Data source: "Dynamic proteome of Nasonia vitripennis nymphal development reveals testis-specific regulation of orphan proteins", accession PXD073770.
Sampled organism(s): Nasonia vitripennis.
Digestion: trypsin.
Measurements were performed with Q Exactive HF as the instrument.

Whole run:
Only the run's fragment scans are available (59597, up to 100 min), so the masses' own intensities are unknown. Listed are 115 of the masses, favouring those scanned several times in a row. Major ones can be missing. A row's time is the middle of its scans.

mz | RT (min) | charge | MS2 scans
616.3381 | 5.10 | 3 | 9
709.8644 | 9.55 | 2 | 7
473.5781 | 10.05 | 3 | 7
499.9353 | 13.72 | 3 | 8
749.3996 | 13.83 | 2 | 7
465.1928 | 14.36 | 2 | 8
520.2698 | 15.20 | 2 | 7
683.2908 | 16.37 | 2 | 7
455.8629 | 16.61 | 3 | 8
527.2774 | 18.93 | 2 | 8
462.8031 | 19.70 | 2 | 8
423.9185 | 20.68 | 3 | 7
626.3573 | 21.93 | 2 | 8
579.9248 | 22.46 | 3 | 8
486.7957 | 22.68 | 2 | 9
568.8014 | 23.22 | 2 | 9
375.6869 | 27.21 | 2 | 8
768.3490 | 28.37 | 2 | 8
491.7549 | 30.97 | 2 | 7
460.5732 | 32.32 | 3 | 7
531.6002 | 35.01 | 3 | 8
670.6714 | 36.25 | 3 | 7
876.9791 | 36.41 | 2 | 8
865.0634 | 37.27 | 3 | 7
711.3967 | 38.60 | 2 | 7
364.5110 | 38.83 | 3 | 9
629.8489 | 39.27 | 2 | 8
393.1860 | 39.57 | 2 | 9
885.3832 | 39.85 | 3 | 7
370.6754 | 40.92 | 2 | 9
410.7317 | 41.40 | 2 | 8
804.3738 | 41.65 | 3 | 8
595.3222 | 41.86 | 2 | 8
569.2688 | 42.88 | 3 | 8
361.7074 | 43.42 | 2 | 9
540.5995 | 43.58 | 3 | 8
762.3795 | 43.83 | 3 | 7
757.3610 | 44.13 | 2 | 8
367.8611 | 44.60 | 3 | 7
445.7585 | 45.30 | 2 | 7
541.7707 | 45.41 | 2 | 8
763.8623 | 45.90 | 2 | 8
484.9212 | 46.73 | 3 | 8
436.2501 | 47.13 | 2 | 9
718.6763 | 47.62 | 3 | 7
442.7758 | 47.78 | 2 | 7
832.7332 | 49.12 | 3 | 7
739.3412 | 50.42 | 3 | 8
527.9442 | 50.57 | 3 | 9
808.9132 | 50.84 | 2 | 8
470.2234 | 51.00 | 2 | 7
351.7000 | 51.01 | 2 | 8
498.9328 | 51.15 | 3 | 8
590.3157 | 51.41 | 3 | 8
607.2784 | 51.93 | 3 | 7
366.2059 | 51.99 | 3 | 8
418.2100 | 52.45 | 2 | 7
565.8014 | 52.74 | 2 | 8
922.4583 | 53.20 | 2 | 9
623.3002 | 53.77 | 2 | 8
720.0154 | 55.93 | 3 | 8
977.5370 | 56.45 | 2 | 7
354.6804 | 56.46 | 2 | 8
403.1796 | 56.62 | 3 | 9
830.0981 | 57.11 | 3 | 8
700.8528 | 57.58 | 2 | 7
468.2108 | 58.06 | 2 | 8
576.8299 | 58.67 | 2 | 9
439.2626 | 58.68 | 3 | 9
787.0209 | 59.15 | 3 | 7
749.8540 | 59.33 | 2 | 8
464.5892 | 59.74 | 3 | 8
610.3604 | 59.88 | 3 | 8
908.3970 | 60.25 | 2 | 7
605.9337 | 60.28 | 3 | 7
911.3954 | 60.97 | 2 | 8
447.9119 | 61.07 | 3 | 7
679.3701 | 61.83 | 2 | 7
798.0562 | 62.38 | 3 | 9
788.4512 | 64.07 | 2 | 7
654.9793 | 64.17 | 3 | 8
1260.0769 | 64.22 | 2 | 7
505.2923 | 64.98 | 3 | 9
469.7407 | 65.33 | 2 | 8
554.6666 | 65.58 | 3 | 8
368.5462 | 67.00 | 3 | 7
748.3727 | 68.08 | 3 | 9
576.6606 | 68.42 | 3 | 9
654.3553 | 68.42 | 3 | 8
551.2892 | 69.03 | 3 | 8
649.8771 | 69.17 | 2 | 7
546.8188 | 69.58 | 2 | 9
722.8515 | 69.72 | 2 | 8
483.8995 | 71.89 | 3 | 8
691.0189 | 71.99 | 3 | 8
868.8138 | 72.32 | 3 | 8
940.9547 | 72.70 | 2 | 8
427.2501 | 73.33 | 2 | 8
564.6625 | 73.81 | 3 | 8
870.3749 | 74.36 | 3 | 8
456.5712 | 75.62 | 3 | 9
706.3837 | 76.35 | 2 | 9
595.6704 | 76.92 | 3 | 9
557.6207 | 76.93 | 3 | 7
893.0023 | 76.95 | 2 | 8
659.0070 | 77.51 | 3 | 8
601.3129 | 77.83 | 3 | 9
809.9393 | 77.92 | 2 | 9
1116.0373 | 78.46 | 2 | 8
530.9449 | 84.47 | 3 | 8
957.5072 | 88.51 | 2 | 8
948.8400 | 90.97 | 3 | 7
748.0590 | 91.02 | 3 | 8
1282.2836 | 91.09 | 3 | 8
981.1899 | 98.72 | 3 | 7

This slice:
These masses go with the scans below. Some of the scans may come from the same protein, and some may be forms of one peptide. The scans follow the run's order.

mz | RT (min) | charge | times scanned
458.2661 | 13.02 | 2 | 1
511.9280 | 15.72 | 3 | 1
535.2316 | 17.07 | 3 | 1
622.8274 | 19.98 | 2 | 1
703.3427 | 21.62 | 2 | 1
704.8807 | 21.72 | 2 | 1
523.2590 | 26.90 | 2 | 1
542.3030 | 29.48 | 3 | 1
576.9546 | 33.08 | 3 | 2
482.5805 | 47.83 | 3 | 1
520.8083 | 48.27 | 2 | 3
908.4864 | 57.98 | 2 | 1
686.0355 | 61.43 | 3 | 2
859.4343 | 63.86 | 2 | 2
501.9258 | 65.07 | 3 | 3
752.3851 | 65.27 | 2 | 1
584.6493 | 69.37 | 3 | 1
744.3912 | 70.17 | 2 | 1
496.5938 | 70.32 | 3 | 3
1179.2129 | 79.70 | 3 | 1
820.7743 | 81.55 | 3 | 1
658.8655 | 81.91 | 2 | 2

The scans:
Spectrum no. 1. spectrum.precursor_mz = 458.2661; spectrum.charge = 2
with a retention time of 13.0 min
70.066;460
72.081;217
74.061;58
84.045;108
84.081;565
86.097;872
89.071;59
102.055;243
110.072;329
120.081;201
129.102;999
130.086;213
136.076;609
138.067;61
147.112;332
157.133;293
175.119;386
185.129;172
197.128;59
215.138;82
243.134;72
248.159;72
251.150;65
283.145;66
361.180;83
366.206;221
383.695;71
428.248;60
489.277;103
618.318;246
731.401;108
Fragment assignments: E-H2O immonium at 84.045 | K-NH3 immonium at 84.081 | L/I immonium at 86.097 | E immonium at 102.055 | a2 at 157.133 | y1 at 175.119 | b2 at 185.129 | y3 at 361.180 | y6++ at 366.206 | internal IEKG at 428.248 | y4 at 489.277 | y5 at 618.318 | y6 at 731.401
Best candidate: ALIEKGER
Probability correct: 0.99
Not ruled out: none found
Source protein: Myb-binding protein 1A (100119447, A0A7M7G421)

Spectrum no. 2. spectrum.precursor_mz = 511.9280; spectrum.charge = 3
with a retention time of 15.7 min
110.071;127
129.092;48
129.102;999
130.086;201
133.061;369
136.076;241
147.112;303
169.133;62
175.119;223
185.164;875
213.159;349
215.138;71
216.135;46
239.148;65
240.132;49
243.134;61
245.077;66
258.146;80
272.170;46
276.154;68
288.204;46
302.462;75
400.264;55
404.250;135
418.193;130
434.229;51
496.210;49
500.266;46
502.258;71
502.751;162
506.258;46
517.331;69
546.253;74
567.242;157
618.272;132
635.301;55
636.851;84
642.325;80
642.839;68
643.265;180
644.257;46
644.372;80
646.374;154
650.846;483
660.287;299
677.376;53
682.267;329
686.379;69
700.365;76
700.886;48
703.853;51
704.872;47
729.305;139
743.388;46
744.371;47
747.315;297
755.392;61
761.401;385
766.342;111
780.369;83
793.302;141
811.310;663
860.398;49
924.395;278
Fragment assignments: y1-H2O at 129.102 | y1-NH3 at 130.086 | y1 at 147.112 | b2 at 216.135 | y2-H2O at 258.146 | y2 at 276.154 | y3 at 404.250 | b4 at 418.193 | internal EIKE at 500.266 | precursor-NH3+++ at 506.258 | y4 at 517.331 | b5 at 546.253 | b6-NH3 at 643.265 | y5 at 646.374 | b6 at 660.287 | y6-H2O at 743.388 | y6-NH3 at 744.371 | y6 at 761.401
Best candidate: KSSDQNLDEIKEK
Probability correct: 0.99
Not ruled out: none found
Source protein: Histone chaperone domain-containing protein (100679697, A0A7M7IXE8)

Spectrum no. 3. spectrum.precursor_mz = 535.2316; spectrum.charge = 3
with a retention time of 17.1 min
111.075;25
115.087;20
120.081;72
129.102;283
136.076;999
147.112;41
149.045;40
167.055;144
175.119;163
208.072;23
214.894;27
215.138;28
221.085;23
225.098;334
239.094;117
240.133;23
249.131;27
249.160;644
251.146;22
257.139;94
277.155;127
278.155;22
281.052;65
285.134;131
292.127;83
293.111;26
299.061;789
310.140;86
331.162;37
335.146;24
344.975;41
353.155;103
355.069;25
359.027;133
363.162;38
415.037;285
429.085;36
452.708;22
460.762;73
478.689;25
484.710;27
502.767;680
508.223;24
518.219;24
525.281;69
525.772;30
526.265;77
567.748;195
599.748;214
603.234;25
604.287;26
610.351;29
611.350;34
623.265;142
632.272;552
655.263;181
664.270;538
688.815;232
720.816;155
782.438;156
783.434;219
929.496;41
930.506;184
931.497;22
Fragment assignments: Y immonium at 136.076 | y1 at 175.119 | a2 at 249.160 | b2 at 277.155 | y5-CH4SO++ at 331.162 | y5++ at 363.162 | y7-CH4SO++ at 452.708 | y7++ at 484.710 | y9-CH4SO++ at 567.748 | y9++ at 599.748 | y10-CH4SO++ at 632.272 | y10-H2O++ at 655.263 | y10++ at 664.270 | y11-CH4SO++ at 688.815 | y11++ at 720.816
Best candidate: YLETEQDM(ox)SC(cam)RR
Probability correct: 0.99
Not ruled out: none found
Source protein: Coatomer subunit beta (100114081, A0A7M7GBU4)

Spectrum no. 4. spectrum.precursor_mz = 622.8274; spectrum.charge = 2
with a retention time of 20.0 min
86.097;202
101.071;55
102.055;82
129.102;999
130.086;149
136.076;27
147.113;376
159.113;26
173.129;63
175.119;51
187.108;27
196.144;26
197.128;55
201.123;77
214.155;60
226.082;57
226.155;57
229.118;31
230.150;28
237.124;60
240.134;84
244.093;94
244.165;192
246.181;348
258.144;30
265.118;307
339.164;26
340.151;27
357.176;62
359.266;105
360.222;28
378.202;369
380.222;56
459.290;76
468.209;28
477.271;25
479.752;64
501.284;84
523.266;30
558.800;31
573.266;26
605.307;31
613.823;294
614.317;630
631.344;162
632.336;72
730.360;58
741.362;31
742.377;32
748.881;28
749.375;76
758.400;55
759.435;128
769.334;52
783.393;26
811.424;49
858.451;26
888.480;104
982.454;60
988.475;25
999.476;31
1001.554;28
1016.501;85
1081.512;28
Fragment assignments: L/I immonium at 86.097 | a1 at 101.071 | E immonium at 102.055 | y1-H2O at 129.102 | y1-NH3 at 130.086 | y1 at 147.113 | internal DL-CO at 201.123 | b2-H2O at 226.082 | internal DL at 229.118 | internal EK-CO at 230.150 | internal EK-H2O at 240.134 | b2 at 244.093 | y2 at 246.181 | internal EK at 258.144 | b3-H2O at 339.164 | b3-NH3 at 340.151 | b3 at 357.176 | y3 at 360.222 | y7++ at 380.222 | y4 at 459.290 | b4-H2O at 468.209 | y9++ at 501.284 | y10++ at 558.800 | precursor-H2O++ at 613.823 | b5 at 614.317 | y6 at 631.344 | y7 at 759.435 | b7-NH3 at 769.334 | y8 at 888.480 | b9-NH3 at 982.454 | b9 at 999.476 | y9 at 1001.554 | b10-NH3 at 1081.512
Best candidate: QDLEKGDVNVK
Probability correct: 0.99
Not ruled out: none found
Source protein: Coatomer subunit beta (100114081, A0A7M7GBU4)

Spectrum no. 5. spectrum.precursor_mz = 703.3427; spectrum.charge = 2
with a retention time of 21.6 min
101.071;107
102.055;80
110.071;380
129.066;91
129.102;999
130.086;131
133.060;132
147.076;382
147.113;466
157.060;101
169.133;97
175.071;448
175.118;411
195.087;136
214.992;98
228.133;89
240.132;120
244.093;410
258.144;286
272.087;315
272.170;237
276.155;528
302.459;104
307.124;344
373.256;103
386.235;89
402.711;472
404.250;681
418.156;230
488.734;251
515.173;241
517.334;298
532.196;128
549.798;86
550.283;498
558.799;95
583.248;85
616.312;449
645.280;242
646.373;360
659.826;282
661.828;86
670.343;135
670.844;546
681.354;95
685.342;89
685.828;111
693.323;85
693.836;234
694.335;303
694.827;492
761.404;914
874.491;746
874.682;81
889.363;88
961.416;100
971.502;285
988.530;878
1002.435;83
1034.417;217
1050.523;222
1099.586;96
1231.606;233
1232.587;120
Compared with scan 2, this peptide measures about 128.09 Da lighter. The peaks in common include scan 2's y1, y2, y3, y4, y5 and y6. Moved by the same mass: that scan's b5 to 418.156 (b4 here), b6 to 532.196 (b5 here).
Fragment assignments: Q immonium at 101.071 | E immonium at 102.055 | y1-H2O at 129.102 | y1-NH3 at 130.086 | a2 at 147.076 | y1 at 147.113 | b2-H2O at 157.060 | b2 at 175.071 | internal NL at 228.133 | internal DQ at 244.093 | y2-H2O at 258.144 | b3-H2O at 272.087 | y2 at 276.155 | y3-H2O at 386.235 | y3 at 404.250 | b4 at 418.156 | b5-NH3 at 515.173 | y4 at 517.334 | b5 at 532.196 | y9-H2O++ at 549.798 | y9-NH3++ at 550.283 | y9++ at 558.799 | y10++ at 616.312 | b6 at 645.280 | y5 at 646.373 | y11++ at 659.826 | precursor-H2O++ at 694.335 | precursor-NH3++ at 694.827 | y6 at 761.404 | y7 at 874.491 | y8-NH3 at 971.502 | y8 at 988.530 | b9 at 1002.435 | y10 at 1231.606
Best candidate: SSDQNLDEIKEK
Probability correct: 0.99
Not ruled out: none found
Source protein: Histone chaperone domain-containing protein (100679697, A0A7M7IXE8)

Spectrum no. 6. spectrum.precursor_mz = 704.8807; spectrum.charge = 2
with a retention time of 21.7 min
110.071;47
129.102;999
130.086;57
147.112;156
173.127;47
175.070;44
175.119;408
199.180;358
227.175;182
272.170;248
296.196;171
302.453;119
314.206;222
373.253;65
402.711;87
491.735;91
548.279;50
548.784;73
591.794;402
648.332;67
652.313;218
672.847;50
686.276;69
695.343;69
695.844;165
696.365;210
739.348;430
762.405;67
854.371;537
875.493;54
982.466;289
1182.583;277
Fragment assignments: H immonium at 110.071 | y1 at 175.119 | a2 at 199.180 | b2 at 227.175 | b3-H2O at 296.196 | b3 at 314.206 | y8++ at 491.735 | y9++ at 548.279 | y10++ at 591.794 | y11++ at 648.332 | y5 at 652.313 | precursor-NH3++ at 696.365 | y6 at 739.348 | y7 at 854.371 | y8 at 982.466 | y10 at 1182.583
Best candidate: LISLKDSPNHER
Probability correct: 0.99
Not ruled out: none found
Source protein: Coatomer subunit beta (100114081, A0A7M7GBU4)

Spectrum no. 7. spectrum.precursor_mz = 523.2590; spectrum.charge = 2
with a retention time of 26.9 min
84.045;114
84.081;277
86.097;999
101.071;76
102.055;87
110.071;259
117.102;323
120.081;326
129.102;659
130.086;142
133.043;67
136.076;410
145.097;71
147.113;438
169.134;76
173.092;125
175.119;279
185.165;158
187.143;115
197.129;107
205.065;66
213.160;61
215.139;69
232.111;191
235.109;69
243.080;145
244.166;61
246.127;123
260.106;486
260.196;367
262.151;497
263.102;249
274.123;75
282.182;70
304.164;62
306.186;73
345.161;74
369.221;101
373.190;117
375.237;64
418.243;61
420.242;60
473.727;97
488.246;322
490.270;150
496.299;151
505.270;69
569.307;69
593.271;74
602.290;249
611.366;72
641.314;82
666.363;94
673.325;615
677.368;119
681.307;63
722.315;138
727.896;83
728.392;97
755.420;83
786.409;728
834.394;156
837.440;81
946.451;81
Fragment assignments: E-H2O immonium at 84.045 | L/I immonium at 86.097 | E immonium at 102.055 | C(cam) immonium at 133.043 | y1 at 175.119 | a2 at 232.111 | b2 at 260.106 | y2 at 304.164 | internal C(cam)LA at 345.161 | b3 at 373.190 | y8++ at 473.727 | y4 at 488.246 | y5 at 602.290 | y6 at 673.325 | y7 at 786.409
Best candidate: VC(cam)LANPSER
Probability correct: 0.99
Not ruled out: none found
Source protein: Coatomer subunit beta (100114081, A0A7M7GBU4)

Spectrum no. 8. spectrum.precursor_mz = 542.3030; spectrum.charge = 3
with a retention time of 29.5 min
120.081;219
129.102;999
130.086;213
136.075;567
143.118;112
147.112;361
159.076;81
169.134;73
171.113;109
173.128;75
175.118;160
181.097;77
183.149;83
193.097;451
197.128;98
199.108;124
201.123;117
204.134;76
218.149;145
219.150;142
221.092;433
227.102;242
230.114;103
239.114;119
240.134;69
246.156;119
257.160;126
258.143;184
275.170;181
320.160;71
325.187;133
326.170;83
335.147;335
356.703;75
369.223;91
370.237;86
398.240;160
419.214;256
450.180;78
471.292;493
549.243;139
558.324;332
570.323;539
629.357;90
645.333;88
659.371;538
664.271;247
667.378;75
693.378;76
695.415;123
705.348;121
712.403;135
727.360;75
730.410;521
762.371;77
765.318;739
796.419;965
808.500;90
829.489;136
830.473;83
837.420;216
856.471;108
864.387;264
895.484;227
Fragment assignments: y1-H2O at 129.102 | y1-NH3 at 130.086 | y1 at 147.112 | y2-H2O at 257.160 | y2-NH3 at 258.143 | y2 at 275.170 | b6-H2O++ at 325.187 | internal PEV at 326.170 | y7-H2O++ at 356.703 | y4 at 471.292 | y5 at 558.324 | b5 at 570.323 | y6 at 659.371 | b6 at 667.378 | y7-H2O at 712.403 | y7 at 730.410 | b7 at 796.419 | b8 at 895.484
Best candidate: KLQAEPEVATSPVQK
Probability correct: 0.99
Not ruled out: none found
Source protein: Histone chaperone domain-containing protein (100679697, A0A7M7IXE8)

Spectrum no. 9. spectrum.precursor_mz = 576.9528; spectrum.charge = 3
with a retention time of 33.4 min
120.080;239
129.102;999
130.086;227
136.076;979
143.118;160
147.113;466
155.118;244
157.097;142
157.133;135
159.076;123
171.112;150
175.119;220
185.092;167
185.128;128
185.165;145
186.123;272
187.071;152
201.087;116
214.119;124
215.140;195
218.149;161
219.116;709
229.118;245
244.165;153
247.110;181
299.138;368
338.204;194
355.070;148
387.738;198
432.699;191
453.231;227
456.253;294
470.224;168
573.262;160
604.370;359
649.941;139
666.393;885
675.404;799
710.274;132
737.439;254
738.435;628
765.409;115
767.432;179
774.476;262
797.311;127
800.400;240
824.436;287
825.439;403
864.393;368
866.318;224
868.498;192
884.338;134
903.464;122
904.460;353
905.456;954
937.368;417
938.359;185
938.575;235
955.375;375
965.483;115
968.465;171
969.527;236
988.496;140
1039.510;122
Fragment assignments: y1-H2O at 129.102 | y1-NH3 at 130.086 | y1 at 147.113 | y6++ at 338.204 | y7++ at 387.738 | y5 at 604.370 | y6 at 675.404 | b6 at 710.274 | y7 at 774.476 | b7 at 797.311 | b8-H2O at 866.318 | b8 at 884.338 | b9-H2O at 937.368 | b9-NH3 at 938.359 | b9 at 955.375
Best candidate: NDDHLDSSAVASKLEK
Probability correct: 0.90
Not ruled out: none found
Source protein: Protein phosphatase inhibitor 2 (A0A7M7Q3A1)

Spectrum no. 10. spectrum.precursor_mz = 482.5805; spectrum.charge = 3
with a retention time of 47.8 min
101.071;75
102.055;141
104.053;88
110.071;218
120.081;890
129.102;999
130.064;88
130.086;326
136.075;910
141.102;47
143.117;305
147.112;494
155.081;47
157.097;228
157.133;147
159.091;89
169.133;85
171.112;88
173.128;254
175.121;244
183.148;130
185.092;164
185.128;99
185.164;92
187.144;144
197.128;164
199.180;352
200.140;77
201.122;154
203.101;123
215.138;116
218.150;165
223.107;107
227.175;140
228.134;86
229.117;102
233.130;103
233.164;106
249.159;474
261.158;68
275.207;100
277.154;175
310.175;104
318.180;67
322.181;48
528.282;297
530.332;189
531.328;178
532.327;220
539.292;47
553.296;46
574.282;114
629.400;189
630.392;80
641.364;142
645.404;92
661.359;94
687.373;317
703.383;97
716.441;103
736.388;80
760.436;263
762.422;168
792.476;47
Fragment assignments: E immonium at 102.055 | y1-H2O at 129.102 | y1-NH3 at 130.086 | y1 at 147.112 | a2 at 157.097 | W immonium at 159.091 | b2 at 185.092 | y2 at 275.207 | y5-H2O++ at 322.181 | y4 at 532.327 | y5 at 661.359 | y6 at 762.422
Best candidate: SPLDEAATEAWKK
Probability correct: 0.99
Not ruled out: none found
Source protein: Myb-binding protein 1A (100119447, A0A7M7G421)

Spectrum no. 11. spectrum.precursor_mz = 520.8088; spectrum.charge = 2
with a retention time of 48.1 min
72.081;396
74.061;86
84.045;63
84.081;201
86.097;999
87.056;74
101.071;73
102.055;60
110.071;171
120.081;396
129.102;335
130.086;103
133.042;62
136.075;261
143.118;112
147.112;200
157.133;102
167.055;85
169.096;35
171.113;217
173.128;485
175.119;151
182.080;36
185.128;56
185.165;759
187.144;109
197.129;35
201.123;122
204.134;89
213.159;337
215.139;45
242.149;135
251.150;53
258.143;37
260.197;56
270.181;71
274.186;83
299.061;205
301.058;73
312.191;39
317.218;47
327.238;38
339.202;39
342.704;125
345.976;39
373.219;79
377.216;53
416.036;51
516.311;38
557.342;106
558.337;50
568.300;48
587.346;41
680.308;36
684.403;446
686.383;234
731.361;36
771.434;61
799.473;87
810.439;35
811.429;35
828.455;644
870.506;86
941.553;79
Fragment assignments: V immonium at 72.081 | E-H2O immonium at 84.045 | L/I immonium at 86.097 | E immonium at 102.055 | internal LG-CO at 143.118 | internal AL-CO at 157.133 | internal PA at 169.096 | internal LG at 171.113 | y1 at 175.119 | internal AL at 185.128 | a2 at 185.165 | b2 at 213.159 | internal LGS at 258.143 | b3 at 270.181 | y2 at 274.186 | b4-H2O at 339.202 | y6++ at 342.704 | y7-H2O++ at 377.216 | y4 at 516.311 | y5 at 587.346 | y6 at 684.403 | y7 at 771.434 | y8-H2O at 810.439 | y8-NH3 at 811.429 | y8 at 828.455
Best candidate: VLGSPALEVR
Probability correct: 0.99
Not ruled out: none found
Source protein: Coatomer subunit beta (100114081, A0A7M7GBU4)

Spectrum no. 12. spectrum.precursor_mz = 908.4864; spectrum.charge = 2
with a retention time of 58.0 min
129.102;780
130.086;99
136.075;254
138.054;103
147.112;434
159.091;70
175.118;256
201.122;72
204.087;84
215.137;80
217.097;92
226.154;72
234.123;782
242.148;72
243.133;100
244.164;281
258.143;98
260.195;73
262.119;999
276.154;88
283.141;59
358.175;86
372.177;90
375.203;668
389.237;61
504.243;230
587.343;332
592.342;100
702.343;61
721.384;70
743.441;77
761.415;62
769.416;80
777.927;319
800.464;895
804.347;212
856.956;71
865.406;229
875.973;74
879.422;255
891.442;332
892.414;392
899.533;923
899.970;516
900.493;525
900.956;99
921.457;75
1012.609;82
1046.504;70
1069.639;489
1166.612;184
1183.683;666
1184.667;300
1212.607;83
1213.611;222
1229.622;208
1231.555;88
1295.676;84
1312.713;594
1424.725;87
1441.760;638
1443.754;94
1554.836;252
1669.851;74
Fragment assignments: y1-H2O at 129.102 | y1-NH3 at 130.086 | y1 at 147.112 | internal TL at 215.137 | a2 at 234.123 | internal LE at 243.133 | y2-H2O at 258.143 | b2 at 262.119 | y2 at 276.154 | b3-NH3 at 358.175 | internal LEE at 372.177 | b3 at 375.203 | y3 at 389.237 | b4 at 504.243 | y5 at 587.343 | y11++ at 592.342 | y13++ at 721.384 | y6 at 743.441 | y14-NH3++ at 769.416 | y14++ at 777.927 | y7 at 800.464 | b7 at 804.347 | y8 at 899.533 | precursor-NH3++ at 899.970 | y9 at 1012.609 | y10 at 1069.639 | y11 at 1183.683 | b11-NH3 at 1212.607 | b11 at 1229.622 | y12-NH3 at 1295.676 | y12 at 1312.713 | y13-NH3 at 1424.725 | y13 at 1441.760 | y14 at 1554.836 | b15 at 1669.851
Best candidate: NFLEENGIVGRPTLEK
Probability correct: 0.99
Not ruled out: none found
Source protein: Histone chaperone domain-containing protein (100679697, A0A7M7IXE8)

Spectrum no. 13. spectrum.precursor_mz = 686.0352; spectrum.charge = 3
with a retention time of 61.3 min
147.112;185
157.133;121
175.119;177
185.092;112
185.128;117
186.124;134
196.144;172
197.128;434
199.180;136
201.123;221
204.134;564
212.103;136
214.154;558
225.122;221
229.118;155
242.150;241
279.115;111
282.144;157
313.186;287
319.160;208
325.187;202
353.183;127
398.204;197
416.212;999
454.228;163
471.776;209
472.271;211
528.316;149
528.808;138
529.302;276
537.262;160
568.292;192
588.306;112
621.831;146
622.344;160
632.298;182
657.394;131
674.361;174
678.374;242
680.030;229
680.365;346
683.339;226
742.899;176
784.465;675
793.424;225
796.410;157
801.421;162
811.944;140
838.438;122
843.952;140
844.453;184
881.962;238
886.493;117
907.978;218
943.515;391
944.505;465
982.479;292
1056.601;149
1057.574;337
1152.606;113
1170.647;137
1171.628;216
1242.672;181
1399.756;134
Fragment assignments: -
Best candidate: unassigned

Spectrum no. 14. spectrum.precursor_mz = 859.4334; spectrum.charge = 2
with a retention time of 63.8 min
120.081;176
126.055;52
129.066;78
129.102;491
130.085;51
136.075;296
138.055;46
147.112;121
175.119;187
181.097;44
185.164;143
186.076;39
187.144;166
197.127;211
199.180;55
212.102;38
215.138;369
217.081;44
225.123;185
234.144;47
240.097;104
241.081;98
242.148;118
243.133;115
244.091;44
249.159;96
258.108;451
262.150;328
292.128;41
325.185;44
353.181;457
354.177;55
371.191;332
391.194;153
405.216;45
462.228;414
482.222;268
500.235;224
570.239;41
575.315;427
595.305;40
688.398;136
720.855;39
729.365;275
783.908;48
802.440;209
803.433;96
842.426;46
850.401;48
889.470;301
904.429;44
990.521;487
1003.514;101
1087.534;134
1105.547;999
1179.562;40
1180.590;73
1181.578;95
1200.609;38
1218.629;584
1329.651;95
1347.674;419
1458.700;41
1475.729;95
Fragment assignments: y1 at 175.119 | a2 at 215.138 | internal DT at 217.081 | b2-H2O at 225.123 | internal QE-H2O at 240.097 | internal IQ at 242.148 | b2 at 243.133 | internal QE at 258.108 | y2 at 262.150 | b3-H2O at 353.181 | b3 at 371.191 | y3 at 391.194 | y4 at 462.228 | b4-H2O at 482.222 | b4 at 500.235 | y5 at 575.315 | b5-H2O at 595.305 | y6 at 688.398 | y13-H2O++ at 729.365 | y7 at 802.440 | y8 at 889.470 | y9 at 990.521 | y10-H2O at 1087.534 | y10 at 1105.547 | y11-H2O at 1200.609 | y11 at 1218.629 | y12-H2O at 1329.651 | y12 at 1347.674 | y13-NH3 at 1458.700 | y13 at 1475.729
Best candidate: EIQELDTSNIIAESR
Probability correct: 0.99
Not ruled out: none found
Source protein: Histone chaperone domain-containing protein (100679697, A0A7M7IXE8)

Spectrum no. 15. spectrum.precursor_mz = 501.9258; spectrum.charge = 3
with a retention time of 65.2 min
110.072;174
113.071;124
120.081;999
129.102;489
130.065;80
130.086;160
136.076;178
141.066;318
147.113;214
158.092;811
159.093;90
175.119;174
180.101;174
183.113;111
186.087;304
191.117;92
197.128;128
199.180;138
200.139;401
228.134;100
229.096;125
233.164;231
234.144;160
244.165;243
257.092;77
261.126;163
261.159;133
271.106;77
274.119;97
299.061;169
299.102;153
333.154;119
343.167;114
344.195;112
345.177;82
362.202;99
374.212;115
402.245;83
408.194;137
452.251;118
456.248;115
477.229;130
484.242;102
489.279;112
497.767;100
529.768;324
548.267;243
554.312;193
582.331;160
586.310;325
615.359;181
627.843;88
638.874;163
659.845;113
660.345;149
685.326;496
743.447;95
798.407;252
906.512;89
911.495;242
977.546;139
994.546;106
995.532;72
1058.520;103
Fragment assignments: H immonium at 110.072 | F immonium at 120.081 | y1-H2O at 129.102 | y1-NH3 at 130.086 | y1 at 147.113 | a2 at 158.092 | a2 isotope at 159.093 | b2 at 186.087 | internal FL-CO at 233.164 | y2 at 234.144 | internal LM(ox) at 261.126 | internal FL at 261.159 | b3 at 333.154 | y6++ at 343.167 | y3-H2O at 344.195 | y3-NH3 at 345.177 | y3 at 362.202 | internal LM(ox)L at 374.212 | internal FLM(ox) at 408.194 | y8++ at 456.248 | y4 at 477.229 | y9-CH4SO++ at 497.767 | y9++ at 529.768 | y5 at 548.267 | y10-CH4SO++ at 554.312 | y10++ at 586.310 | y11-CH4SO++ at 627.843 | y11++ at 659.845 | y11++ isotope at 660.345 | y6 at 685.326 | y7 at 798.407 | y8 at 911.495 | y9 at 1058.520
Best candidate: NAFLM(ox)LLHADQSK
Probability correct: 0.99
Not ruled out: none found
Source protein: Coatomer subunit beta (100114081, A0A7M7GBU4)

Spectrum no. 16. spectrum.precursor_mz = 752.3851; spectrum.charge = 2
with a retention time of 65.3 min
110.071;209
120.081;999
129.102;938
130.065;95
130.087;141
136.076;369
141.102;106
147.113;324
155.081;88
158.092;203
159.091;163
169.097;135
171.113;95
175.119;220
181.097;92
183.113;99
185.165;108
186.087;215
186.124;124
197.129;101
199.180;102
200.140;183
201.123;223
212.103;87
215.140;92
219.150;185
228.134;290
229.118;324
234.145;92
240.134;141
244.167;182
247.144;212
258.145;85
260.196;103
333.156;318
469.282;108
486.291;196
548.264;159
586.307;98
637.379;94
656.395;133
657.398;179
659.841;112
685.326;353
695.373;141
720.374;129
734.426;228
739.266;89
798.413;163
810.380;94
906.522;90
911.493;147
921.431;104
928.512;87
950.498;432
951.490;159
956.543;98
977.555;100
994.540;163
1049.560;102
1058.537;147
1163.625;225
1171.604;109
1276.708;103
Same neutral mass as scan 15, at another charge and at about the same time. Shared peaks include scan 15's y2, y5, y6, y7, y8, y9, y10++ and y11++.
Fragment assignments: H immonium at 110.071 | F immonium at 120.081 | y1-H2O at 129.102 | y1-NH3 at 130.087 | y1 at 147.113 | a2 at 158.092 | b2 at 186.087 | y2 at 234.145 | b3 at 333.156 | y5 at 548.264 | y10++ at 586.307 | y11++ at 659.841 | y6 at 685.326 | y12++ at 695.373 | y7 at 798.413 | y8 at 911.493 | y9 at 1058.537 | y10 at 1171.604
Best candidate: NAFLM(ox)LLHADQSK
Probability correct: 0.99
Not ruled out: none found
Source protein: Coatomer subunit beta (100114081, A0A7M7GBU4)

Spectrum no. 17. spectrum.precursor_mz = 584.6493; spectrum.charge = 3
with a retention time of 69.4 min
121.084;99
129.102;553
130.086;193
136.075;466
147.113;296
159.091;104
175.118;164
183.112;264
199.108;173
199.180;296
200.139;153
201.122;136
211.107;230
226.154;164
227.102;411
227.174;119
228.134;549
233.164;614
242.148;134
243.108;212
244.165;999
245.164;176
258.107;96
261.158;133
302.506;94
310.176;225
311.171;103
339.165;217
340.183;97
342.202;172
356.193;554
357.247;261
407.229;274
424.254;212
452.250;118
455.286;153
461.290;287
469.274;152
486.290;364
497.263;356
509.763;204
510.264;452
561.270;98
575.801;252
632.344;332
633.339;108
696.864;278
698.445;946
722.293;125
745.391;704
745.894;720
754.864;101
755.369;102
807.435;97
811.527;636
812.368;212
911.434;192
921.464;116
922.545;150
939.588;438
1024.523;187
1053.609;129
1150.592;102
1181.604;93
Fragment assignments: y1-H2O at 129.102 | y1-NH3 at 130.086 | Y immonium at 136.075 | y1 at 147.113 | a2 at 199.180 | b2 at 227.174 | y12-NH3++ at 754.864 | y12-NH3++ isotope at 755.369 | y6 at 812.368 | y7 at 911.434 | b8-H2O at 922.545 | y8 at 1024.523
Best candidate: LLQEMILVC(cam)DAYRK
Probability correct: 0.85
Not ruled out: anything else - 0.15
Source protein: Coatomer subunit beta (100114081, A0A7M7GBU4)
Probably mixed in: LNQLLVELPK (2+), giving b2 at 228.134 | y2 at 244.165 | b3 at 356.193 | y3 at 357.247 | b4 at 469.274 | y4 at 486.290 | y6 at 698.445 | y7 at 811.527 | y8 at 939.588

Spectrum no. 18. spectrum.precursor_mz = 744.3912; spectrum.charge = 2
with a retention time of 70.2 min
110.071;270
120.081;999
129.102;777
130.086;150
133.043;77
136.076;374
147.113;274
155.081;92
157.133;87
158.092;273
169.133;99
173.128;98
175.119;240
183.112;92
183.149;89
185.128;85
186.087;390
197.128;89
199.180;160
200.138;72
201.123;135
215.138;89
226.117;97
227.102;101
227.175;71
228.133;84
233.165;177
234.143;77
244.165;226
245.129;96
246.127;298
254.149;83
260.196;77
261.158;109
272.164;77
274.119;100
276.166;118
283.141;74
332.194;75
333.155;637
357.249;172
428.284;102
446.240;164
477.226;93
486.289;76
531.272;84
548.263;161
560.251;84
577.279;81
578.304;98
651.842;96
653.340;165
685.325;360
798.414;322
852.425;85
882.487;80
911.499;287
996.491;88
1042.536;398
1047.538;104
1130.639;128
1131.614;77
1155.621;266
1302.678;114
Compared with scan 15, the neutral mass is about 15.99 Da lighter. The peaks in common include that scan's b3, y1, y2, y4, y5, y6, y7 and y8. Shifted by that mass, divided by the ion's charge: scan 15's y9 to 1042.536, y10++ to 578.304, y11++ to 651.842.
Fragment assignments: H immonium at 110.071 | F immonium at 120.081 | y1-H2O at 129.102 | y1-NH3 at 130.086 | y1 at 147.113 | a2 at 158.092 | b2 at 186.087 | internal LL-CO at 199.180 | internal LL at 227.175 | internal FL-CO at 233.165 | y2 at 234.143 | internal LM at 245.129 | internal FL at 261.158 | internal AFL at 332.194 | b3 at 333.155 | b4 at 446.240 | y4 at 477.226 | y5 at 548.263 | b5-NH3 at 560.251 | b5 at 577.279 | y10++ at 578.304 | y11++ at 651.842 | y6 at 685.325 | y7 at 798.414 | y8 at 911.499 | y9 at 1042.536 | y10 at 1155.621 | y11 at 1302.678
Best candidate: NAFLMLLHADQSK
Probability correct: 0.99
Not ruled out: none found
Source protein: Coatomer subunit beta (100114081, A0A7M7GBU4)

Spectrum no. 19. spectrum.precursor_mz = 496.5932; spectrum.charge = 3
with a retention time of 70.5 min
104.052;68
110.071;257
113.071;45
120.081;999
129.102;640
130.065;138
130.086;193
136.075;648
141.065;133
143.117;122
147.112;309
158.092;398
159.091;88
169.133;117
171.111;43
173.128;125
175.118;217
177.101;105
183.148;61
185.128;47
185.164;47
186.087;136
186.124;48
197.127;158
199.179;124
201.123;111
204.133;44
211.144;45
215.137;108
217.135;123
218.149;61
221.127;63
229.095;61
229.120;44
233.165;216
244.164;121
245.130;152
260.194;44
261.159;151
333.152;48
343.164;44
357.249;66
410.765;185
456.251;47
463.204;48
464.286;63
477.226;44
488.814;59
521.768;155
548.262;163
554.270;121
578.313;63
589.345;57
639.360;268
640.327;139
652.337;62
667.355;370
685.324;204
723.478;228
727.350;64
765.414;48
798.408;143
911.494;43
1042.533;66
The same neutral mass as scan 18, at another charge and at about the same time. Shared peaks include that scan's y1, y4, y5, y6, y7, y8, y9 and y10++.
Fragment assignments: M immonium at 104.052 | H immonium at 110.071 | F immonium at 120.081 | y1-H2O at 129.102 | y1-NH3 at 130.086 | y1 at 147.112 | a2 at 158.092 | b2 at 186.087 | b3 at 333.152 | y6++ at 343.164 | y8++ at 456.251 | y4 at 477.226 | y9++ at 521.768 | y5 at 548.262 | y10++ at 578.313 | y6 at 685.324 | y7 at 798.408 | y8 at 911.494 | y9 at 1042.533
Best candidate: NAFLMLLHADQSK
Probability correct: 0.99
Not ruled out: none found
Source protein: Coatomer subunit beta (100114081, A0A7M7GBU4)
Probably mixed in: RYFSLPPVVAPLK (3+), giving y2 at 260.194 | y3 at 357.249 | b4 at 554.270 | b5 at 667.355 | y7 at 723.478

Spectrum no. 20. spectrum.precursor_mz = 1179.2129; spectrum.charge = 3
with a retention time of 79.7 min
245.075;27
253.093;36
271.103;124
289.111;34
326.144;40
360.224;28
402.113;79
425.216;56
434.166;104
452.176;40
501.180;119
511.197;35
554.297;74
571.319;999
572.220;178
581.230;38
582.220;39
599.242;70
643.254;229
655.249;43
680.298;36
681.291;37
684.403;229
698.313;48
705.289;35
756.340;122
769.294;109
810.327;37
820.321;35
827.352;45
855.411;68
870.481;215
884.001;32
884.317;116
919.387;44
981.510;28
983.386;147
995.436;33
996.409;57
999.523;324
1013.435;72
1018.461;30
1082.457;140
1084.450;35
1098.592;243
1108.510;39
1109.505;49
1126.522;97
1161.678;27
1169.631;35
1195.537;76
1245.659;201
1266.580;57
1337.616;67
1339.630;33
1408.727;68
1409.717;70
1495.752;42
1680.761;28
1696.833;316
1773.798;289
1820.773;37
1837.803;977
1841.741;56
Fragment assignments: -
Best candidate: none found

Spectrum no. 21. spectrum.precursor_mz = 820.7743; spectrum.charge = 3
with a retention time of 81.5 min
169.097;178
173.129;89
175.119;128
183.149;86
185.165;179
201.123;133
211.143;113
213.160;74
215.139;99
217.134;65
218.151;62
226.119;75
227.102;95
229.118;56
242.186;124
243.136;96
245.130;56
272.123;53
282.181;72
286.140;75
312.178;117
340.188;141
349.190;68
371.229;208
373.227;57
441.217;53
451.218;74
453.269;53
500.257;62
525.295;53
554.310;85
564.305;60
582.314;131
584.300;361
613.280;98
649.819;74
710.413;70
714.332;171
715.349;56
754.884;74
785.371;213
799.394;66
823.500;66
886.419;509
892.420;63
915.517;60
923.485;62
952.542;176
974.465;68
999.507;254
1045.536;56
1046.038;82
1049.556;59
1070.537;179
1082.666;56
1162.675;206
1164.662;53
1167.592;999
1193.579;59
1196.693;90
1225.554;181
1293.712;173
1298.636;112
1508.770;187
Fragment assignments: internal PA at 169.097 | y1 at 175.119 | internal PL-CO at 183.149 | internal PL at 211.143 | internal IT at 215.139 | internal EP at 227.102 | b2 at 242.186 | internal EL at 243.136 | internal LM at 245.130 | internal PAI at 282.181 | y2 at 312.178 | internal PEL at 340.188 | b3 at 371.229 | y3 at 441.217 | internal PELL at 453.269 | y8++ at 500.257 | b9++ at 525.295 | y4 at 554.310 | internal PELLE at 582.314 | y10++ at 584.300 | y11++ at 649.819 | b6 at 710.413 | y5 at 714.332 | y13++ at 754.884 | y6 at 785.371 | b7 at 823.500 | y7 at 886.419 | y16-H2O++ at 923.485 | b8 at 952.542 | y8 at 999.507 | y18++ at 1045.536 | y18++ isotope at 1046.038 | y9 at 1070.537 | b10 at 1162.675 | y10 at 1167.592 | b11 at 1293.712 | y11 at 1298.636 | y13 at 1508.770
Best candidate: LKEPELLEPLMPAITAC(cam)LEHR
Probability correct: 0.99
Not ruled out: none found
Source protein: Coatomer subunit beta (100114081, A0A7M7GBU4)

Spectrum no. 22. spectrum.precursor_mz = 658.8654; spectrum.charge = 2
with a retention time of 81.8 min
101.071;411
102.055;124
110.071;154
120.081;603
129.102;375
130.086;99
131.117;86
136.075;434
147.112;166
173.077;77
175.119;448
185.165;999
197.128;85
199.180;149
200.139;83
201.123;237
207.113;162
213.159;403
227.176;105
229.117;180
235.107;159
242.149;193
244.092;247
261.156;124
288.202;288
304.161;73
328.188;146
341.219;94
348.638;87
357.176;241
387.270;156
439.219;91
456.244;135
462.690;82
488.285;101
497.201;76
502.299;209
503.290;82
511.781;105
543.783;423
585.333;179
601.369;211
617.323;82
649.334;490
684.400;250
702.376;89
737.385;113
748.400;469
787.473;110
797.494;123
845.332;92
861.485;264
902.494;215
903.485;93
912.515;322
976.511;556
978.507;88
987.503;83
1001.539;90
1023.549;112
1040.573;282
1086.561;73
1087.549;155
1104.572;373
Fragment assignments: Q immonium at 101.071 | y1 at 175.119 | a2 at 185.165 | internal DL-CO at 201.123 | b2 at 213.159 | internal DL at 229.117 | internal LQ at 242.149 | internal QD at 244.092 | y2 at 288.202 | internal DLV at 328.188 | b3 at 341.219 | internal LQD at 357.176 | y3 at 387.270 | b4-NH3 at 439.219 | b4 at 456.244 | y4 at 502.299 | y9-H2O++ at 543.783 | y5-CH4SO at 585.333 | y5 at 649.334 | y6-CH4SO at 684.400 | y6 at 748.400 | y7 at 861.485 | y8-CH4SO at 912.515 | y8 at 976.511 | y9-CH4SO at 1040.573 | y9-H2O at 1086.561 | y9-NH3 at 1087.549 | y9 at 1104.572
Best candidate: VLQDLVM(ox)DVLR
Probability correct: 0.99
Not ruled out: none found
Source protein: Coatomer subunit beta (100114081, A0A7M7GBU4)

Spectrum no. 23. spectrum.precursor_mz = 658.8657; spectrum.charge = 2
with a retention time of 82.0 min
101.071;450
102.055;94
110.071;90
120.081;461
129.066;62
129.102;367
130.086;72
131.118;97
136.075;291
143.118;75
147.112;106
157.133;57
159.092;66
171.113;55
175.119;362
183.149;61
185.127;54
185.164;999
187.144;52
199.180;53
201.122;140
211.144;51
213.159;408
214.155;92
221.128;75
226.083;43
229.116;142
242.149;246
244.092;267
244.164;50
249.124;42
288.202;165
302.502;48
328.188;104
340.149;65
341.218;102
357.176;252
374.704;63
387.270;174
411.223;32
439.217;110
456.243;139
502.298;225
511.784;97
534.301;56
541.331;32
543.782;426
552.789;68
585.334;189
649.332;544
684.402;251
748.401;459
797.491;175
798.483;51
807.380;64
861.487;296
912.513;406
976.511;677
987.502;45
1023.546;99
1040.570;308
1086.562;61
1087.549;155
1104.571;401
The same precursor as scan 22 and at about the same time. Recurring here: scan 22's y2, y3, y4, y5, y6, y7, y8 and y9.
Fragment assignments: Q immonium at 101.071 | y1 at 175.119 | a2 at 185.164 | internal DL-CO at 201.122 | b2 at 213.159 | internal LQ-CO at 214.155 | internal DL at 229.116 | internal LQ at 242.149 | internal QD at 244.092 | y2 at 288.202 | internal DLV at 328.188 | b3 at 341.218 | internal LQD at 357.176 | y6++ at 374.704 | y3 at 387.270 | b4-NH3 at 439.217 | b4 at 456.243 | y4 at 502.298 | y9-H2O++ at 543.782 | y9++ at 552.789 | y5-CH4SO at 585.334 | y5 at 649.332 | y6-CH4SO at 684.402 | y6 at 748.401 | y7-CH4SO at 797.491 | y7 at 861.487 | y8-CH4SO at 912.513 | y8 at 976.511 | y9-CH4SO at 1040.570 | y9-H2O at 1086.562 | y9-NH3 at 1087.549 | y9 at 1104.571
Best candidate: VLQDLVM(ox)DVLR
Probability correct: 0.99
Not ruled out: none found
Source protein: Coatomer subunit beta (100114081, A0A7M7GBU4)

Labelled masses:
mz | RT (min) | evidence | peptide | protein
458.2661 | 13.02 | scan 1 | ALIEKGER | Myb-binding protein 1A (A0A7M7G421)
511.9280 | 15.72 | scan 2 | KSSDQNLDEIKEK | Histone chaperone domain-containing protein (A0A7M7IXE8)
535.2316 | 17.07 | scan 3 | YLETEQDM(ox)SC(cam)RR | Coatomer subunit beta (A0A7M7GBU4)
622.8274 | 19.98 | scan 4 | QDLEKGDVNVK | Coatomer subunit beta (A0A7M7GBU4)
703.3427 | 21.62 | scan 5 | SSDQNLDEIKEK | Histone chaperone domain-containing protein (A0A7M7IXE8)
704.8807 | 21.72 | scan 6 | LISLKDSPNHER | Coatomer subunit beta (A0A7M7GBU4)
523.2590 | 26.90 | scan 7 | VC(cam)LANPSER | Coatomer subunit beta (A0A7M7GBU4)
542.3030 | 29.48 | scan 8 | KLQAEPEVATSPVQK | Histone chaperone domain-containing protein (A0A7M7IXE8)
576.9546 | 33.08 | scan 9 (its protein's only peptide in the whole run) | NDDHLDSSAVASKLEK | Protein phosphatase inhibitor 2 (A0A7M7Q3A1) (rests on one peptide)
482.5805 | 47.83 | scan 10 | SPLDEAATEAWKK | Myb-binding protein 1A (A0A7M7G421)
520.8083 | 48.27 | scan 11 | VLGSPALEVR | Coatomer subunit beta (A0A7M7GBU4)
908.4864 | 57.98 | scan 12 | NFLEENGIVGRPTLEK | Histone chaperone domain-containing protein (A0A7M7IXE8)
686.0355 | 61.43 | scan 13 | unlabelled | -
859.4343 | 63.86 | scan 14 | EIQELDTSNIIAESR | Histone chaperone domain-containing protein (A0A7M7IXE8)
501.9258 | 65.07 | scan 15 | NAFLM(ox)LLHADQSK | Coatomer subunit beta (A0A7M7GBU4)
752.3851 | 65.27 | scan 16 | NAFLM(ox)LLHADQSK | Coatomer subunit beta (A0A7M7GBU4)
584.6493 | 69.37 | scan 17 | LLQEMILVC(cam)DAYRK | Coatomer subunit beta (A0A7M7GBU4)
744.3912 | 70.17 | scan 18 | NAFLMLLHADQSK | Coatomer subunit beta (A0A7M7GBU4)
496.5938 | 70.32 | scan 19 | NAFLMLLHADQSK | Coatomer subunit beta (A0A7M7GBU4)
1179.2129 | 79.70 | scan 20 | unlabelled | -
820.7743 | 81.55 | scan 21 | LKEPELLEPLMPAITAC(cam)LEHR | Coatomer subunit beta (A0A7M7GBU4)
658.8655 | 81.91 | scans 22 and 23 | VLQDLVM(ox)DVLR | Coatomer subunit beta (A0A7M7GBU4)

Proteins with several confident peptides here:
- Scans 1 and 10: 2 peptides of Myb-binding protein 1A (100119447, A0A7M7G421). These scans cover residues 513-525 and 856-863 of its 1220 residues.
- Scans 2, 5, 8, 12 and 14: 5 peptides of Histone chaperone domain-containing protein (100679697, A0A7M7IXE8). These scans cover residues 157-169, 440-455, 468-482 and 492-506 of its 520 residues.
- Scans 3, 4, 6, 7, 11, 15, 16, 17, 18, 19, 21, 22 and 23: 9 peptides of Coatomer subunit beta (100114081, A0A7M7GBU4). These scans cover residues 29-39, 95-108, 128-148, 181-205, 235-243 and 306-338 of its 959 residues.